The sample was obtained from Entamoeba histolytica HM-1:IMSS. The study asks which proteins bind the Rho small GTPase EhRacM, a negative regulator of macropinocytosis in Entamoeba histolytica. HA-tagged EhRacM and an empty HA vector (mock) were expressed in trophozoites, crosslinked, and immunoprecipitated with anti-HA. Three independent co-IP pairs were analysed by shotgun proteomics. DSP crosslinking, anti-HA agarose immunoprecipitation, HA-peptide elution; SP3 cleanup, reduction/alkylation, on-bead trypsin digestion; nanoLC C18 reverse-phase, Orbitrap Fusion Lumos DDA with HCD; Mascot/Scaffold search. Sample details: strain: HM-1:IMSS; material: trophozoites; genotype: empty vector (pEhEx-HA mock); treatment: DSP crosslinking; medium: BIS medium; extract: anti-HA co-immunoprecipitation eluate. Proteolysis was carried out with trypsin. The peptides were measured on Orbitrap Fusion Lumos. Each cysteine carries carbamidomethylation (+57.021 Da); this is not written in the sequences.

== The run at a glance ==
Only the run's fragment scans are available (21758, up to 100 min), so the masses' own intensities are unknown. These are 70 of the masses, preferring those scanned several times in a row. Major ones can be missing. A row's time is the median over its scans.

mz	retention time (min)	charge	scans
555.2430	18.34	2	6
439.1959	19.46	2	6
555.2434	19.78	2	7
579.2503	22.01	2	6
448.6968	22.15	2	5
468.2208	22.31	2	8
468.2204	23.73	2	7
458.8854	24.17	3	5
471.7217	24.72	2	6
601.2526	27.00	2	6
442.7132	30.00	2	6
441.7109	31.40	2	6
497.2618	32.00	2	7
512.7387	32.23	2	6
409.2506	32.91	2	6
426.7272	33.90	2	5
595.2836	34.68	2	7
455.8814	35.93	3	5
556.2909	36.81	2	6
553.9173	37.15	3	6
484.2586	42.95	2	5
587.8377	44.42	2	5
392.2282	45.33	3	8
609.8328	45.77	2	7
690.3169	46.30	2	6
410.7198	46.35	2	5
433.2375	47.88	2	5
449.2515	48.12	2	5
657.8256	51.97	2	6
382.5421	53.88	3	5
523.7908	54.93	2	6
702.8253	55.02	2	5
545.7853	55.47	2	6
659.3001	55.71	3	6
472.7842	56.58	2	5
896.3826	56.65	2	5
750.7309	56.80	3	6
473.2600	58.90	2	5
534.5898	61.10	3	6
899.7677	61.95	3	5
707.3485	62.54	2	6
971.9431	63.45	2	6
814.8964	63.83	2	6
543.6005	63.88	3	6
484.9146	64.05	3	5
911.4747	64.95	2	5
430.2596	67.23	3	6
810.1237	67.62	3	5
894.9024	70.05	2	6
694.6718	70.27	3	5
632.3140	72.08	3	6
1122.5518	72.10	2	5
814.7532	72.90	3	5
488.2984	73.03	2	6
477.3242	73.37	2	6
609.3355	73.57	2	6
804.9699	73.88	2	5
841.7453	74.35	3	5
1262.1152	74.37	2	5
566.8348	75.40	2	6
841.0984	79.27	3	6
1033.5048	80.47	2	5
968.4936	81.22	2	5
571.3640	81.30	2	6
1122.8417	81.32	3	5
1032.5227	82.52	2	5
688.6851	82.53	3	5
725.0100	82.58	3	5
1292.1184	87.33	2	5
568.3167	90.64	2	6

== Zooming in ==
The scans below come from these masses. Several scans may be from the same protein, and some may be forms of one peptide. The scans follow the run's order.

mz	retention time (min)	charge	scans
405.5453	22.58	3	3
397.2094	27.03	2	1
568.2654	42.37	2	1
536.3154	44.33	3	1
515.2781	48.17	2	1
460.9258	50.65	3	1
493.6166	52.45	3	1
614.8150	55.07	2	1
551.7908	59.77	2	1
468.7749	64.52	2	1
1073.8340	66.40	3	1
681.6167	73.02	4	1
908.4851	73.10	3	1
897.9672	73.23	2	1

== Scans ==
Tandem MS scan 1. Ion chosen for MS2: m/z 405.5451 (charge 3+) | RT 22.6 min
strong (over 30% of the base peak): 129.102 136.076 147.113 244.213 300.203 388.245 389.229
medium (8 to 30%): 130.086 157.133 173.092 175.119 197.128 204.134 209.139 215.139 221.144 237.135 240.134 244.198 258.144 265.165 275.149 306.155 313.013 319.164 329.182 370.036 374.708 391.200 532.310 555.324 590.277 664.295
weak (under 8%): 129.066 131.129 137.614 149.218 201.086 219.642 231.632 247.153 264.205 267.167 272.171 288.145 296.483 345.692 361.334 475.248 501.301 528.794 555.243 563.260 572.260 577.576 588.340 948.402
Peaks accounted for: 147.113: y1+ +K; 204.134: y2+ +G; 319.164: y3+ +D; 475.248: y5+ +GV; 590.277: y6+ +D; 129.102: y1-H2O+; 130.086: y1-NH3+; 572.260: y6-H2O+
Suggested sequence: KM[Oxidation]HVIDGVDGK
Certainty: probable, 85%
Close rivals: something else [outside chance, 15%]

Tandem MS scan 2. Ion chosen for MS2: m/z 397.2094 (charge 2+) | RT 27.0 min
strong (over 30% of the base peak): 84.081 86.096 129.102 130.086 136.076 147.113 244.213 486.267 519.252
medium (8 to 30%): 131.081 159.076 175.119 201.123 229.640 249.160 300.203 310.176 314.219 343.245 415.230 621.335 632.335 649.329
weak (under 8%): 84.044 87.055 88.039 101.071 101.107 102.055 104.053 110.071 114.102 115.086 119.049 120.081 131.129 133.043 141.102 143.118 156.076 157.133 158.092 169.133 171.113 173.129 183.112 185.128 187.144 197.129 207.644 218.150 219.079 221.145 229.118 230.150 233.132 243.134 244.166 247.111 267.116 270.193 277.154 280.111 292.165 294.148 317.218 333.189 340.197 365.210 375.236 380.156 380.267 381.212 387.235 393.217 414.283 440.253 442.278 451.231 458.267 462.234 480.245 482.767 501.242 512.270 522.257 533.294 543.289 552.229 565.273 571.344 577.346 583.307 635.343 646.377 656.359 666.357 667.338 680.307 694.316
Peaks accounted for: 147.113: y1+ +K; 294.148: y2+ +M[Oxidation]; 393.217: y3+ +V; 522.257: y4+ +E; 635.343: y5+ +L; 159.076: b2+ +SA; 129.102: y1-H2O+; 130.086: y1-NH3+; 230.150: y2-CH4SO+; 571.344: y5-CH4SO+; 583.307: b6-CH4SO+; 131.081: a2+; 244.166: a3+; 365.210: precursor-CH4SO++; 84.044: E-H2O immonium; 84.081: K-NH3 immonium; 86.096: L/I immonium; 101.107: K immonium; 102.055: E immonium; 104.053: M immonium
Suggested sequence: SALEVM[Oxidation]K
Certainty: favoured, 70%
Close rivals: something else [outside chance, 30%]
Probable second peptide in the scan: YLGESAR/2 at m/z 398.20, with 175.119: y1+; 277.154: b2+; 333.189: y3+; 462.234: y4+; 519.252: y5+; 632.335: y6+

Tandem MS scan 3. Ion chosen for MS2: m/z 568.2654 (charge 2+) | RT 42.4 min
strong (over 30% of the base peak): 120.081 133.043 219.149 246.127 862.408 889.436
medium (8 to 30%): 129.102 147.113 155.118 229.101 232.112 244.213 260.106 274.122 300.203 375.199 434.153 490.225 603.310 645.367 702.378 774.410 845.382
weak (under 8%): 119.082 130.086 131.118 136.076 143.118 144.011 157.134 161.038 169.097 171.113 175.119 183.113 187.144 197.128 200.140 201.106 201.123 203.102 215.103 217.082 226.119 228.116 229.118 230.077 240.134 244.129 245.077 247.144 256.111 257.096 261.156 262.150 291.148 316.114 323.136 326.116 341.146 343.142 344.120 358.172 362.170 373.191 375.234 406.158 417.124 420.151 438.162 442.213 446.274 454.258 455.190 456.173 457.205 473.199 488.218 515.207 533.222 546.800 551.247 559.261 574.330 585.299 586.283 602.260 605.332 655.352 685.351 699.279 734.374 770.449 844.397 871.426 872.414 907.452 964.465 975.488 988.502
Peaks accounted for: 147.113: y1+ +K; 261.156: y2+ +N; 375.199: y3+ +N; 490.225: y4+ +D; 603.310: y5+ +L; 702.378: y6+ +V; 862.408: y7+ +C; 975.488: y8+ +L; 274.122: b2+ +CL; 434.153: b3+ +C; 533.222: b4+ +V; 129.102: y1-H2O+; 130.086: y1-NH3+; 244.129: y2-NH3+; 358.172: y3-NH3+; 473.199: y4-NH3+; 585.299: y5-H2O+; 586.283: y5-NH3+; 685.351: y6-NH3+; 844.397: y7-H2O+; 845.382: y7-NH3+; 256.111: b2-H2O+; 515.207: b4-H2O+; 133.043: a1+; 246.127: a2+; 406.158: a3+; 559.261: precursor-H2O++; 201.123: int(LD-CO); 229.118: int(LD); 230.077: int(DN); 232.112: int(CV-CO); 260.106: int(CV); 344.120: int(DNN); 373.191: int(LCV); 457.205: int(LDNN); 488.218: int(CVLD)
Suggested sequence: CLCVLDNNK
Certainty: secure, 99%
Probable second peptide in the scan: FVDEAQAISR/2 at m/z 568.29, with 175.119: y1+; 247.144: b2+; 262.150: y2+; 362.170: b3+; 375.234: y3+; 446.274: y4+; 574.330: y5+; 645.367: y6+; 774.410: y7+; 889.436: y8+; 988.502: y9+

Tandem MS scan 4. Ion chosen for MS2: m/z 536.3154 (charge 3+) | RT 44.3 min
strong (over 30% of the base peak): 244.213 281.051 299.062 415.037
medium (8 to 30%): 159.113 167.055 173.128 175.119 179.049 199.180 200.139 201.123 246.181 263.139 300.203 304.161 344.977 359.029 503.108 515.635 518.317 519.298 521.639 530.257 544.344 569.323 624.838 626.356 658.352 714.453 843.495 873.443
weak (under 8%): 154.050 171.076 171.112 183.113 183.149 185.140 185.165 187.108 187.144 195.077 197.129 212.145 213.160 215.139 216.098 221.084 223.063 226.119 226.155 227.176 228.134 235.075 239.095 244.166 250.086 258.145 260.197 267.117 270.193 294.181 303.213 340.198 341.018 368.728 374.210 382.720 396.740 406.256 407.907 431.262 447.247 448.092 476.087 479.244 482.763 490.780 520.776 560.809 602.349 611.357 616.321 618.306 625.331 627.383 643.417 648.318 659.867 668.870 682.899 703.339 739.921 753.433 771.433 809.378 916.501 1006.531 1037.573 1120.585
Peaks accounted for: 246.181: y2+ +VK; 244.166: y4++ +QI; 544.344: y5+ +G; 643.417: y6+ +V; 714.453: y7+ +A; 843.495: y8+ +E; 490.780: y9++ +H; 1037.573: y10+ +G; 626.356: y12++ +TL; 682.899: y13++ +I; 739.921: y14++ +N; 627.383: b6+; 447.247: b8++ +HE; 482.763: b9++ +A; 560.809: b11++ +VG; 624.838: b12++ +Q; 226.119: b2-NH3+; 374.210: b7-NH3++; 616.321: b12-NH3++
Suggested sequence: KNITLGHEAVGQIVK
Certainty: secure, 99%

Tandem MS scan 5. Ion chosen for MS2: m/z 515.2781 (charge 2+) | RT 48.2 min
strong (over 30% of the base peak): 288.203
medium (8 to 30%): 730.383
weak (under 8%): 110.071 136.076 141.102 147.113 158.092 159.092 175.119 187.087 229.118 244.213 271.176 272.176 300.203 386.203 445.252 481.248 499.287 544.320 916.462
Peaks accounted for: 175.119: y1+ +R; 445.252: y4+ +AQA; 544.320: y5+ +V; 730.383: y7+ +GE; 916.462: y8+ +W; 158.092: y1-NH3+; 272.176: a2+; 159.092: W immonium
Suggested sequence: LWGEVAQAR
Certainty: secure, 99%

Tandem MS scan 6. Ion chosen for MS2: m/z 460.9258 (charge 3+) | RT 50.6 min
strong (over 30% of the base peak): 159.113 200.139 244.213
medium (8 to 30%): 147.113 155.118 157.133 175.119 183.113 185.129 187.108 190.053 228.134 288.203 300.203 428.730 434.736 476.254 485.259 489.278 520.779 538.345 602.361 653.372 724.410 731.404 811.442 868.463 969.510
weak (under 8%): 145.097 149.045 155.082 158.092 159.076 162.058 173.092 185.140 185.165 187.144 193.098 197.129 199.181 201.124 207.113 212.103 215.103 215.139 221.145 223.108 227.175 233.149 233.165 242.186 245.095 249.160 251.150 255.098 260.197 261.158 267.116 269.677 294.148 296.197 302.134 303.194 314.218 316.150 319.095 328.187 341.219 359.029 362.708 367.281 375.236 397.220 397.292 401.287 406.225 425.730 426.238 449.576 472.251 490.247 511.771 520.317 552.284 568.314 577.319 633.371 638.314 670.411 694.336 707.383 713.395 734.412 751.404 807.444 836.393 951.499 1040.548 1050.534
Peaks accounted for: 175.119: y1+ +R; 288.203: y2+ +I; 401.287: y3+ +I; 538.345: y4+ +H; 269.677: y4++; 653.372: y5+ +D; 724.410: y6+ +A; 362.708: y6++; 811.442: y7+ +S; 406.225: y7++; 868.463: y8+ +G; 434.736: y8++; 969.510: y9+ +T; 485.259: y9++; 1040.548: y10+ +A; 520.779: y10++; 577.319: y11++ +L; 228.134: b2+ +NI; 341.219: b3+ +L; 158.092: y1-NH3+; 707.383: y6-NH3+; 397.220: y7-H2O++; 425.730: y8-H2O++; 951.499: y9-H2O+; 476.254: y9-H2O++; 511.771: y10-H2O++; 568.314: y11-H2O++; 200.139: a2+; 145.097: int(AT-CO); 155.082: int(AT-H2O); 157.133: int(LA-CO); 159.076: int(TG); 173.092: int(AT); 185.129: int(LA); 199.181: int(IL-CO); 227.175: int(IL); 251.150: int(HI)
Suggested sequence: NILATGSADHIIR
Certainty: secure, 99%

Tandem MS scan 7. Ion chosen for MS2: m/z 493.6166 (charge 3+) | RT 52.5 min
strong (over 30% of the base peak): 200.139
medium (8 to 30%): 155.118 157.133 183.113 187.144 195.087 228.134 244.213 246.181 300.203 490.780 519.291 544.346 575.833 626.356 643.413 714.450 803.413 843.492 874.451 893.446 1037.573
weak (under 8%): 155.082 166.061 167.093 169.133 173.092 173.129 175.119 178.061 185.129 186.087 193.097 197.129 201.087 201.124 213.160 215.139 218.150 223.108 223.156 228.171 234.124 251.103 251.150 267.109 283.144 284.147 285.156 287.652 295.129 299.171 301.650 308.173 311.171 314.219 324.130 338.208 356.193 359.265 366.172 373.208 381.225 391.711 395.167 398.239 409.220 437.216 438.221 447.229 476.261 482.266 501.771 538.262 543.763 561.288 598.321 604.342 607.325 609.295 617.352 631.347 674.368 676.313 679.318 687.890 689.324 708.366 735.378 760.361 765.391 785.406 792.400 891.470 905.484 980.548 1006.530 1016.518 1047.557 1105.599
Compared with scan 4, this peptide measures about 128.10 Da lighter. Recurring here: that scan's y2+, y5+, y6+, y7+, y8+, y9++, y10+ and y12++.
Peaks accounted for: 246.181: y2+ +VK; 359.265: y3+ +I; 544.346: y5+ +GQ; 643.413: y6+ +V; 714.450: y7+ +A; 843.492: y8+ +E; 980.548: y9+ +H; 490.780: y9++; 1037.573: y10+ +G; 519.291: y10++; 575.833: y11++ +L; 626.356: y12++ +T; 228.134: b2+ +NI; 765.391: b7+; 228.171: y2-H2O+; 617.352: y12-H2O++; 311.171: b3-H2O+; 482.266: b5-NH3+; 200.139: a2+; 167.093: int(GH-CO); 173.092: int(EA-CO); 186.087: int(GQ); 187.144: int(IT-CO); 195.087: int(GH); 197.129: int(IT-H2O); 201.087: int(EA); 213.160: int(IV); 215.139: int(IT); 267.109: int(HE); 285.156: int(VGQ); 299.171: int(GQI); 308.173: int(LGH); 324.130: int(GHE); 356.193: int(AVGQ); 395.167: int(GHEA); 398.239: int(VGQI); 409.220: int(TLGH); 437.216: int(LGHE)
Suggested sequence: NITLGHEAVGQIVK
Certainty: secure, 99%
Probable second peptide in the scan: IAELDDLAK/2 at m/z 494.27, with 185.129: b2+; 218.150: y2+; 561.288: y5+; 674.368: y6+; 803.413: y7+; 874.451: y8+

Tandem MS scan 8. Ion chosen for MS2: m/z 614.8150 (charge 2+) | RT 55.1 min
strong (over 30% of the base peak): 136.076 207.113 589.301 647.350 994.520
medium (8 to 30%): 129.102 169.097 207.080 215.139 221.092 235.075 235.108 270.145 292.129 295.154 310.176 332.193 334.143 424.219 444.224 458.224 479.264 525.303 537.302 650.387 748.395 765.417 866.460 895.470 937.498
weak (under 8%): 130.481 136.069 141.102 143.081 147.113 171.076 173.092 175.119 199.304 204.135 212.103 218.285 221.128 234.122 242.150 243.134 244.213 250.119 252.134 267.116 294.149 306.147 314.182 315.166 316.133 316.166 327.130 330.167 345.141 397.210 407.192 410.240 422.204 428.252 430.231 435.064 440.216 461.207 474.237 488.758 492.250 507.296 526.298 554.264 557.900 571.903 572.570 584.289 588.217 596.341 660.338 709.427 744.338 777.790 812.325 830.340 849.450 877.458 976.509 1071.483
Peaks accounted for: 147.113: y1+ +K; 310.176: y2+ +Y; 424.219: y3+ +N; 537.302: y4+ +I; 650.387: y5+ +I; 765.417: y6+ +D; 866.460: y7+ +T; 937.498: y8+ +A; 994.520: y9+ +G; 235.108: b2+ +AY; 292.129: b3+ +G; 129.102: y1-H2O+; 407.192: y3-NH3+; 748.395: y6-NH3+; 976.509: y9-H2O+; 488.758: y9-H2O++; 207.113: a2+; 173.092: int(AT); 221.092: int(YG); 330.167: int(TDI); 345.141: int(GATD); 136.076: Y immonium
Suggested sequence: AYGATDIINYK
Certainty: secure, 99%

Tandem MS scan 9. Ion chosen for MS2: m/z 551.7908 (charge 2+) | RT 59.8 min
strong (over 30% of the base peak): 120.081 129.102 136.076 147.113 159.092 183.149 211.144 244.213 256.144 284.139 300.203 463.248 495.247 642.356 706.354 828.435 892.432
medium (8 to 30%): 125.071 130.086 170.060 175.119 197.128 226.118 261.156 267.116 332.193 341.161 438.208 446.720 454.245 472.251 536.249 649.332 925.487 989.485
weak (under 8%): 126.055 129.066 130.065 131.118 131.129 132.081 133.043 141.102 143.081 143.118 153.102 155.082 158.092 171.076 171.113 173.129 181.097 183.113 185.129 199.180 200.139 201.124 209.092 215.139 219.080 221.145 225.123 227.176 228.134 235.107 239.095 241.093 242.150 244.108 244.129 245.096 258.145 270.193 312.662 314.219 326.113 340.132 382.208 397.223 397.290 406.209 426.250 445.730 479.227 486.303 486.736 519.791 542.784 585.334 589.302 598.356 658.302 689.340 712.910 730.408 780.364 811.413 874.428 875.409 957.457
Peaks accounted for: 147.113: y1+ +K; 261.156: y2+ +N; 332.193: y3+ +A; 479.227: y4+ +M[Oxidation]; 536.249: y5+ +G; 649.332: y6+ +L; 706.354: y7+ +G; 892.432: y8+ +W; 446.720: y8++; 989.485: y9+ +P; 495.247: y9++; 211.144: b2+ +LP; 397.223: b3+ +W; 454.245: b4+ +G; 129.102: y1-H2O+; 130.086: y1-NH3+; 244.129: y2-NH3+; 472.251: y5-CH4SO+; 585.334: y6-CH4SO+; 642.356: y7-CH4SO+; 828.435: y8-CH4SO+; 875.409: y8-NH3+; 438.208: y8-NH3++; 925.487: y9-CH4SO+; 463.248: y9-CH4SO++; 486.736: y9-NH3++; 183.149: a2+; 426.250: a4+; 519.791: precursor-CH4SO++; 542.784: precursor-H2O++; 143.118: int(GL-CO); 171.113: int(GL); 219.080: int(M[Oxidation]A); 228.134: int(GLG); 244.108: int(WG); 256.144: int(PW-CO); 284.139: int(PW); 341.161: int(PWG); 658.302: int(PWGLGM[Oxidation]); 159.092: W immonium
Suggested sequence: LPWGLGM[Oxidation]ANK
Certainty: secure, 99%

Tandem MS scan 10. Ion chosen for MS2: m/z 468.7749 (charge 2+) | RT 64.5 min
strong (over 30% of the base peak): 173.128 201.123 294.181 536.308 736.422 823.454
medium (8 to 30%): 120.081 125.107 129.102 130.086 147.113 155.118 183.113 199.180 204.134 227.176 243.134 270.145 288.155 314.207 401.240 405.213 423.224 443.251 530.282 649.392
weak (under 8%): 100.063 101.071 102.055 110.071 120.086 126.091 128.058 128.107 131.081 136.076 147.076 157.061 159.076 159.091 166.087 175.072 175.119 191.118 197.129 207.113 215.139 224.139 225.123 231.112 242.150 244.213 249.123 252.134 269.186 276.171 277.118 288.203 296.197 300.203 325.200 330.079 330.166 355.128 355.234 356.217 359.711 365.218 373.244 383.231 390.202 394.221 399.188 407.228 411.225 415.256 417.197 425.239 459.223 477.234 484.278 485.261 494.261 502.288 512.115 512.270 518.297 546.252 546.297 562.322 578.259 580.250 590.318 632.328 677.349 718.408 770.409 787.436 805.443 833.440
Peaks accounted for: 147.113: y1+ +K; 294.181: y2+ +F; 423.224: y3+ +E; 536.308: y4+ +L; 649.392: y5+ +L; 325.200: y5++; 736.422: y6+ +S; 823.454: y7+ +S; 201.123: b2+ +LS; 288.155: b3+ +S; 401.240: b4+ +L; 129.102: y1-H2O+; 130.086: y1-NH3+; 276.171: y2-H2O+; 405.213: y3-H2O+; 518.297: y4-H2O+; 718.408: y6-H2O+; 359.711: y6-H2O++; 805.443: y7-H2O+; 183.113: b2-H2O+; 270.145: b3-H2O+; 383.231: b4-H2O+; 173.128: a2+; 373.244: a4+; 147.076: int(SS-CO); 157.061: int(SS-H2O); 175.072: int(SS); 199.180: int(LL-CO); 215.139: int(LE-CO); 225.123: int(LE-H2O); 227.176: int(LL); 243.134: int(LE); 249.123: int(EF-CO); 277.118: int(EF); 296.197: int(SLL-H2O); 314.207: int(SLL); 356.217: int(LLE); 390.202: int(LEF); 443.251: int(SLLE); 102.055: E immonium; 120.081: F immonium
Suggested sequence: LSSLLEFK
Certainty: secure, 99%

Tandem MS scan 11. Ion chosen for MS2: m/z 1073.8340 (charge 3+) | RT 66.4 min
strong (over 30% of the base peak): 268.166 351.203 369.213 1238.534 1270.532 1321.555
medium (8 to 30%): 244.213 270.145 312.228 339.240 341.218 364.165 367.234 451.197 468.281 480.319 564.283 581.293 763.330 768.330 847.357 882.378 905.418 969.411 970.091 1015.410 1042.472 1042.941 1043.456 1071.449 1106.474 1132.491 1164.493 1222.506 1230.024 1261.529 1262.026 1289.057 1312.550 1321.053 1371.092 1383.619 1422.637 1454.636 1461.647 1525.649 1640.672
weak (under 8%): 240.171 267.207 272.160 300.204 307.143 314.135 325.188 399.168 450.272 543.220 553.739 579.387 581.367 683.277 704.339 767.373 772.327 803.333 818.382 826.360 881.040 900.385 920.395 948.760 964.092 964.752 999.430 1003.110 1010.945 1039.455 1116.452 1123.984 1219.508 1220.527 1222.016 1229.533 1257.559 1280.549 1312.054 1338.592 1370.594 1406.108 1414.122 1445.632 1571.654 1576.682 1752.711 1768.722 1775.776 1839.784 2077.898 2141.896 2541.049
Peaks accounted for: 307.143: y2+ +CK; 364.165: y3+ +G; 451.197: y4+ +S; 564.283: y5+ +L; 768.330: y7+ +GM[Oxidation]; 882.378: y8+ +N; 969.411: y9+ +S; 1106.474: y10+ +H; 553.739: y10++; 1321.555: y12+ +SQ; 1525.649: y14+ +GF; 763.330: y14++; 1640.672: y15+ +D; 1768.722: y16+ +Q; 1839.784: y17+ +A; 920.395: y17++; 999.430: y19++ +SA; 1042.941: y20++ +S; 2141.896: y21+ +G; 1071.449: y21++; 1164.493: y22++ +W; 1222.016: y23++ +D; 1270.532: y24++ +P; 1321.053: y25++ +T; 1370.594: y26++ +V; 1406.108: y27++ +A; 1454.636: y28++ +P; 970.091: y28+++; 1003.110: y29+++ +V; 312.228: b3+ +VIV; 480.319: b5+ +PA; 579.387: b6+ +V; 704.339: y7-CH4SO+; 818.382: y8-CH4SO+; 905.418: y9-CH4SO+; 1042.472: y10-CH4SO+; 1257.559: y12-CH4SO+; 1461.647: y14-CH4SO+; 1576.682: y15-CH4SO+; 1775.776: y17-CH4SO+; 1010.945: y20-CH4SO++; 2077.898: y21-CH4SO+; 1039.455: y21-CH4SO++; 1132.491: y22-CH4SO++; 1238.534: y24-CH4SO++; 1261.529: y24-H2O++; 1262.026: y24-NH3++; 1289.057: y25-CH4SO++; 1312.054: y25-H2O++; 1312.550: y25-NH3++; 1338.592: y26-CH4SO++; 1422.637: y28-CH4SO++; 1445.632: y28-H2O++; 268.166: int(VPA); 272.160: int(AVT); 314.135: int(TPD); 367.234: int(VPAV); 369.213: int(PAVT); 399.168: int(PDW); 543.220: int(PDWGS); 581.293: int(PAVTPD); 1371.092: y26++ M+1
Suggested sequence: VIVPAVTPDWGSSAAQDGFSQHSNGM[Oxidation]LSGCK
Certainty: secure, 99%

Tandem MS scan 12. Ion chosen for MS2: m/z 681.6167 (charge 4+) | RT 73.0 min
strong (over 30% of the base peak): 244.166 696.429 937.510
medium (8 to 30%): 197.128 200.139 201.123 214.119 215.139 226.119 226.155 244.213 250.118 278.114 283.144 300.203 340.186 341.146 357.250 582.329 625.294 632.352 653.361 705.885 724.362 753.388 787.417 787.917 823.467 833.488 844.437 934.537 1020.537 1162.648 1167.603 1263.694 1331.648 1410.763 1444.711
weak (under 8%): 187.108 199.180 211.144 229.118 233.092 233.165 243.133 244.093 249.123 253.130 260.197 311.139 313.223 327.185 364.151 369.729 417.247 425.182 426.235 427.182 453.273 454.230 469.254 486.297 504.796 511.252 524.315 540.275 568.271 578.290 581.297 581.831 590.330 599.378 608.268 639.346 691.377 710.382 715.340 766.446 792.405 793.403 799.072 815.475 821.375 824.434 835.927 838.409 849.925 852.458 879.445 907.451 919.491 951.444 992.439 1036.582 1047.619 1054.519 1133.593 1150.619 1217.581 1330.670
Peaks accounted for: 244.166: y2+ +PK; 357.250: y3+ +I; 486.297: y4+ +E; 599.378: y5+ +I; 696.429: y6+ +P; 833.488: y7+ +H; 417.247: y7++; 934.537: y8+ +T; 1047.619: y9+ +L; 524.315: y9++; 1162.648: y10+ +D; 581.831: y10++; 1263.694: y11+ +T; 632.352: y11++; 1410.763: y12+ +F; 705.885: y12++; 787.417: y13++ +Y; 844.437: y14++ +N; 313.223: b3+ +IAK; 653.361: b7+; 327.185: b7++; 766.446: b8+ +I; 823.467: b9+ +G; 937.510: b10+ +N; 469.254: b10++; 1036.582: b11+ +V; 1150.619: b12+ +N; 226.155: y2-H2O+; 815.475: y7-H2O+; 835.927: y14-NH3++; 197.128: b4-NH3++; 919.491: b10-H2O+; 1133.593: b12-NH3+; 1054.519: b20-NH3++; 200.139: int(AK); 201.123: int(DI-CO); 211.144: int(PI); 214.119: int(NV); 215.139: int(LT); 226.119: int(PGA); 229.118: int(DI); 243.133: int(IE); 244.093: int(GAD); 249.123: int(FT); 250.118: int(NY-CO); 278.114: int(NY); 283.144: int(YF-CO); 311.139: int(YF); 340.186: int(PIE); 341.146: int(PGAD); 364.151: int(FTD); 425.182: int(NYF); 453.273: int(PIEI); 454.230: int(PGADI); 511.252: int(PGADIG); 787.917: y13++ M+1
Suggested sequence: IAKPGADIGNVNYFTDLTHPIEIPK
Certainty: secure, 99%

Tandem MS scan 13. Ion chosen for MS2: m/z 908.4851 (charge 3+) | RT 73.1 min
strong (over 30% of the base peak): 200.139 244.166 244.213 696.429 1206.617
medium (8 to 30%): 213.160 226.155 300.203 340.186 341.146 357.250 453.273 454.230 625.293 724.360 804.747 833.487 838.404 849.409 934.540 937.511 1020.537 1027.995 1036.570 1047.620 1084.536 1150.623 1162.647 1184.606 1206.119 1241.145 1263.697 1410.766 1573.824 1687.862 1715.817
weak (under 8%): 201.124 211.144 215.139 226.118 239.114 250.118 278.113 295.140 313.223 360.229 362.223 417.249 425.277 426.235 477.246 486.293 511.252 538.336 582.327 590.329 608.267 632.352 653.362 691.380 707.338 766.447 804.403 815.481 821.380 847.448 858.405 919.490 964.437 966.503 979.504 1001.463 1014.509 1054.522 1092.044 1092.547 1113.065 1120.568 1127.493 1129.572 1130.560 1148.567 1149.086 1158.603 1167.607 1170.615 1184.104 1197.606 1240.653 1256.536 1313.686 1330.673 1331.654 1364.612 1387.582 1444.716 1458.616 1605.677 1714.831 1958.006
Same neutral mass as scan 12, at another charge and at about the same time. The peaks in common include that scan's y7+, y7++, y8+, y9+, y10+, y11+, y11++ and y12+.
Peaks accounted for: 244.166: y2+ +PK; 357.250: y3+ +I; 486.293: y4+ +E; 696.429: y6+ +PI; 833.487: y7+ +H; 417.249: y7++; 934.540: y8+ +T; 1047.620: y9+ +L; 1162.647: y10+ +D; 1263.697: y11+ +T; 632.352: y11++; 1410.766: y12+ +F; 1573.824: y13+ +Y; 1687.862: y14+ +N; 1958.006: y17+ +GNV; 979.504: y17++; 1206.119: y22++; 313.223: b3+ +IAK; 538.336: b6+ +PGA; 653.362: b7+ +D; 766.447: b8+ +I; 937.511: b10+ +GN; 1036.570: b11+ +V; 1150.623: b12+ +N; 1313.686: b13+ +Y; 1014.509: b19++; 1184.104: b22++ +PIE; 1240.653: b23++ +I; 226.155: y2-H2O+; 815.481: y7-H2O+; 1120.568: y20-NH3++; 1149.086: y21-NH3++; 1197.606: y22-NH3++; 1054.522: b20-NH3++; 200.139: int(AK); 211.144: int(PI); 215.139: int(LT); 226.118: int(PGA); 239.114: int(TH); 250.118: int(NY-CO); 278.113: int(NY); 340.186: int(PIE); 341.146: int(PGAD); 453.273: int(PIEI); 454.230: int(PGADI); 477.246: int(HPIE); 511.252: int(PGADIG); 1206.617: y22++ M+1; 1241.145: b23++ M+1
Suggested sequence: IAKPGADIGNVNYFTDLTHPIEIPK
Certainty: secure, 99%

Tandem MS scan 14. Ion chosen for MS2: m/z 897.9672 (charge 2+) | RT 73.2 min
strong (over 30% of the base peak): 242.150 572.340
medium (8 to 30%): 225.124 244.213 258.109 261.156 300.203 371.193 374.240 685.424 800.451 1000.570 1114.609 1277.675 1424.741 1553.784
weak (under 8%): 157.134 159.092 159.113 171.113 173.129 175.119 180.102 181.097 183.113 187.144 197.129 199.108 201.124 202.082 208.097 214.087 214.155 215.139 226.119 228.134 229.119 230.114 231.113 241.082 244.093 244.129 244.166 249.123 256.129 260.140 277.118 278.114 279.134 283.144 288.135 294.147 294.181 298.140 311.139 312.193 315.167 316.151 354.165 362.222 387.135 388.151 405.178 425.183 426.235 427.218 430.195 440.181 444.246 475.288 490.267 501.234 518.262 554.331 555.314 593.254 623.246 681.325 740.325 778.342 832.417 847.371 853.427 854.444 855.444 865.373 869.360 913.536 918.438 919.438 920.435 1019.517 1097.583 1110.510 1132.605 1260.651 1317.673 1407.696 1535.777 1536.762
Peaks accounted for: 261.156: y2+ +NK; 374.240: y3+ +L; 475.288: y4+ +T; 572.340: y5+ +P; 685.424: y6+ +I; 800.451: y7+ +D; 913.536: y8+ +I; 1000.570: y9+ +S; 1114.609: y10+ +N; 1277.675: y11+ +Y; 1424.741: y12+ +F; 1553.784: y13+ +E; 242.150: b2+ +LQ; 371.193: b3+ +E; 518.262: b4+ +F; 681.325: b5+ +Y; 1110.510: b9+; 244.129: y2-NH3+; 554.331: y5-H2O+; 555.314: y5-NH3+; 1097.583: y10-NH3+; 1260.651: y11-NH3+; 1535.777: y13-H2O+; 1536.762: y13-NH3+; 832.417: y14-H2O++; 225.124: b2-NH3+; 354.165: b3-NH3+; 501.234: b4-NH3+; 778.342: b6-NH3+; 865.373: b7-NH3+; 214.155: a2+; 490.267: a4+; 171.113: int(PT-CO); 173.129: int(SI-CO); 181.097: int(PT-H2O); 183.113: int(SI-H2O); 187.144: int(TL-CO); 197.129: int(TL-H2O); 199.108: int(PT); 201.124: int(SI); 202.082: int(NS); 215.139: int(TL); 228.134: int(LN); 229.119: int(ID); 230.114: int(QE-CO); 249.123: int(EF-CO); 258.109: int(QE); 277.118: int(EF); 278.114: int(YN); 283.144: int(FY-CO); 294.181: int(IPT-H2O); 298.140: int(SID-H2O); 311.139: int(FY); 312.193: int(IPT); 315.167: int(NSI); 316.151: int(SID); 405.178: int(QEF); 425.183: int(FYN); 426.235: int(PTLN); 427.218: int(DIPT); 430.195: int(NSID); 440.181: int(EFY)
Suggested sequence: LQEFYNSIDIPTLNK
Certainty: secure, 99%

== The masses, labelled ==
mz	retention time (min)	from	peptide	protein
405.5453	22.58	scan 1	KM[Oxidation]HVIDGVDGK	NEDD8-activating enzyme E1 regulatory subunit (C4M1I1)
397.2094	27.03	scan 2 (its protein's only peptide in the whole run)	SALEVM[Oxidation]K (uncertain)	Uncharacterized protein (C4LZ39), if the peptide is right (rests on one peptide)
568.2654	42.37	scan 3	CLCVLDNNK	NADP-dependent alcohol dehydrogenase, putative (C4M162)
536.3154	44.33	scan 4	KNITLGHEAVGQIVK	NADP-dependent alcohol dehydrogenase, putative (C4M162)
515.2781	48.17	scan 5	LWGEVAQAR	NEDD8-activating enzyme E1 regulatory subunit (C4M1I1)
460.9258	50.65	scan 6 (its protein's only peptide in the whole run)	NILATGSADHIIR	WD domain containing protein (C4M4Z9) (rests on one peptide)
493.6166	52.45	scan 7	NITLGHEAVGQIVK	NADP-dependent alcohol dehydrogenase, putative (C4M162)
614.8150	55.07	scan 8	AYGATDIINYK	NADP-dependent alcohol dehydrogenase, putative (C4M162)
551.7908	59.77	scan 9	LPWGLGM[Oxidation]ANK	NADP-dependent alcohol dehydrogenase, putative (C4M162)
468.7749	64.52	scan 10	LSSLLEFK	NADP-dependent alcohol dehydrogenase, putative (C4M162)
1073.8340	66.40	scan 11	VIVPAVTPDWGSSAAQDGFSQHSNGM[Oxidation]LSGCK	NADP-dependent alcohol dehydrogenase, putative (C4M162)
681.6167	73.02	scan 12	IAKPGADIGNVNYFTDLTHPIEIPK	NADP-dependent alcohol dehydrogenase, putative (C4M162)
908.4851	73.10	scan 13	IAKPGADIGNVNYFTDLTHPIEIPK	NADP-dependent alcohol dehydrogenase, putative (C4M162)
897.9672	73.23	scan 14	LQEFYNSIDIPTLNK	NEDD8-activating enzyme E1 regulatory subunit (C4M1I1)

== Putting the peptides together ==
- Scans 1, 5 and 14: 3 peptides of NEDD8-activating enzyme E1 regulatory subunit (EHI_000900, C4M1I1). These scans cover residues 16-24, 185-199 and 379-389 of its 514 residues.
- Scans 3, 4, 7, 8, 9, 10, 11, 12 and 13: 8 peptides of NADP-dependent alcohol dehydrogenase, putative (EHI_107210, C4M162). These scans cover residues 9-17, 59-73, 87-117, 215-225, 261-295 and 312-319 of its 367 residues.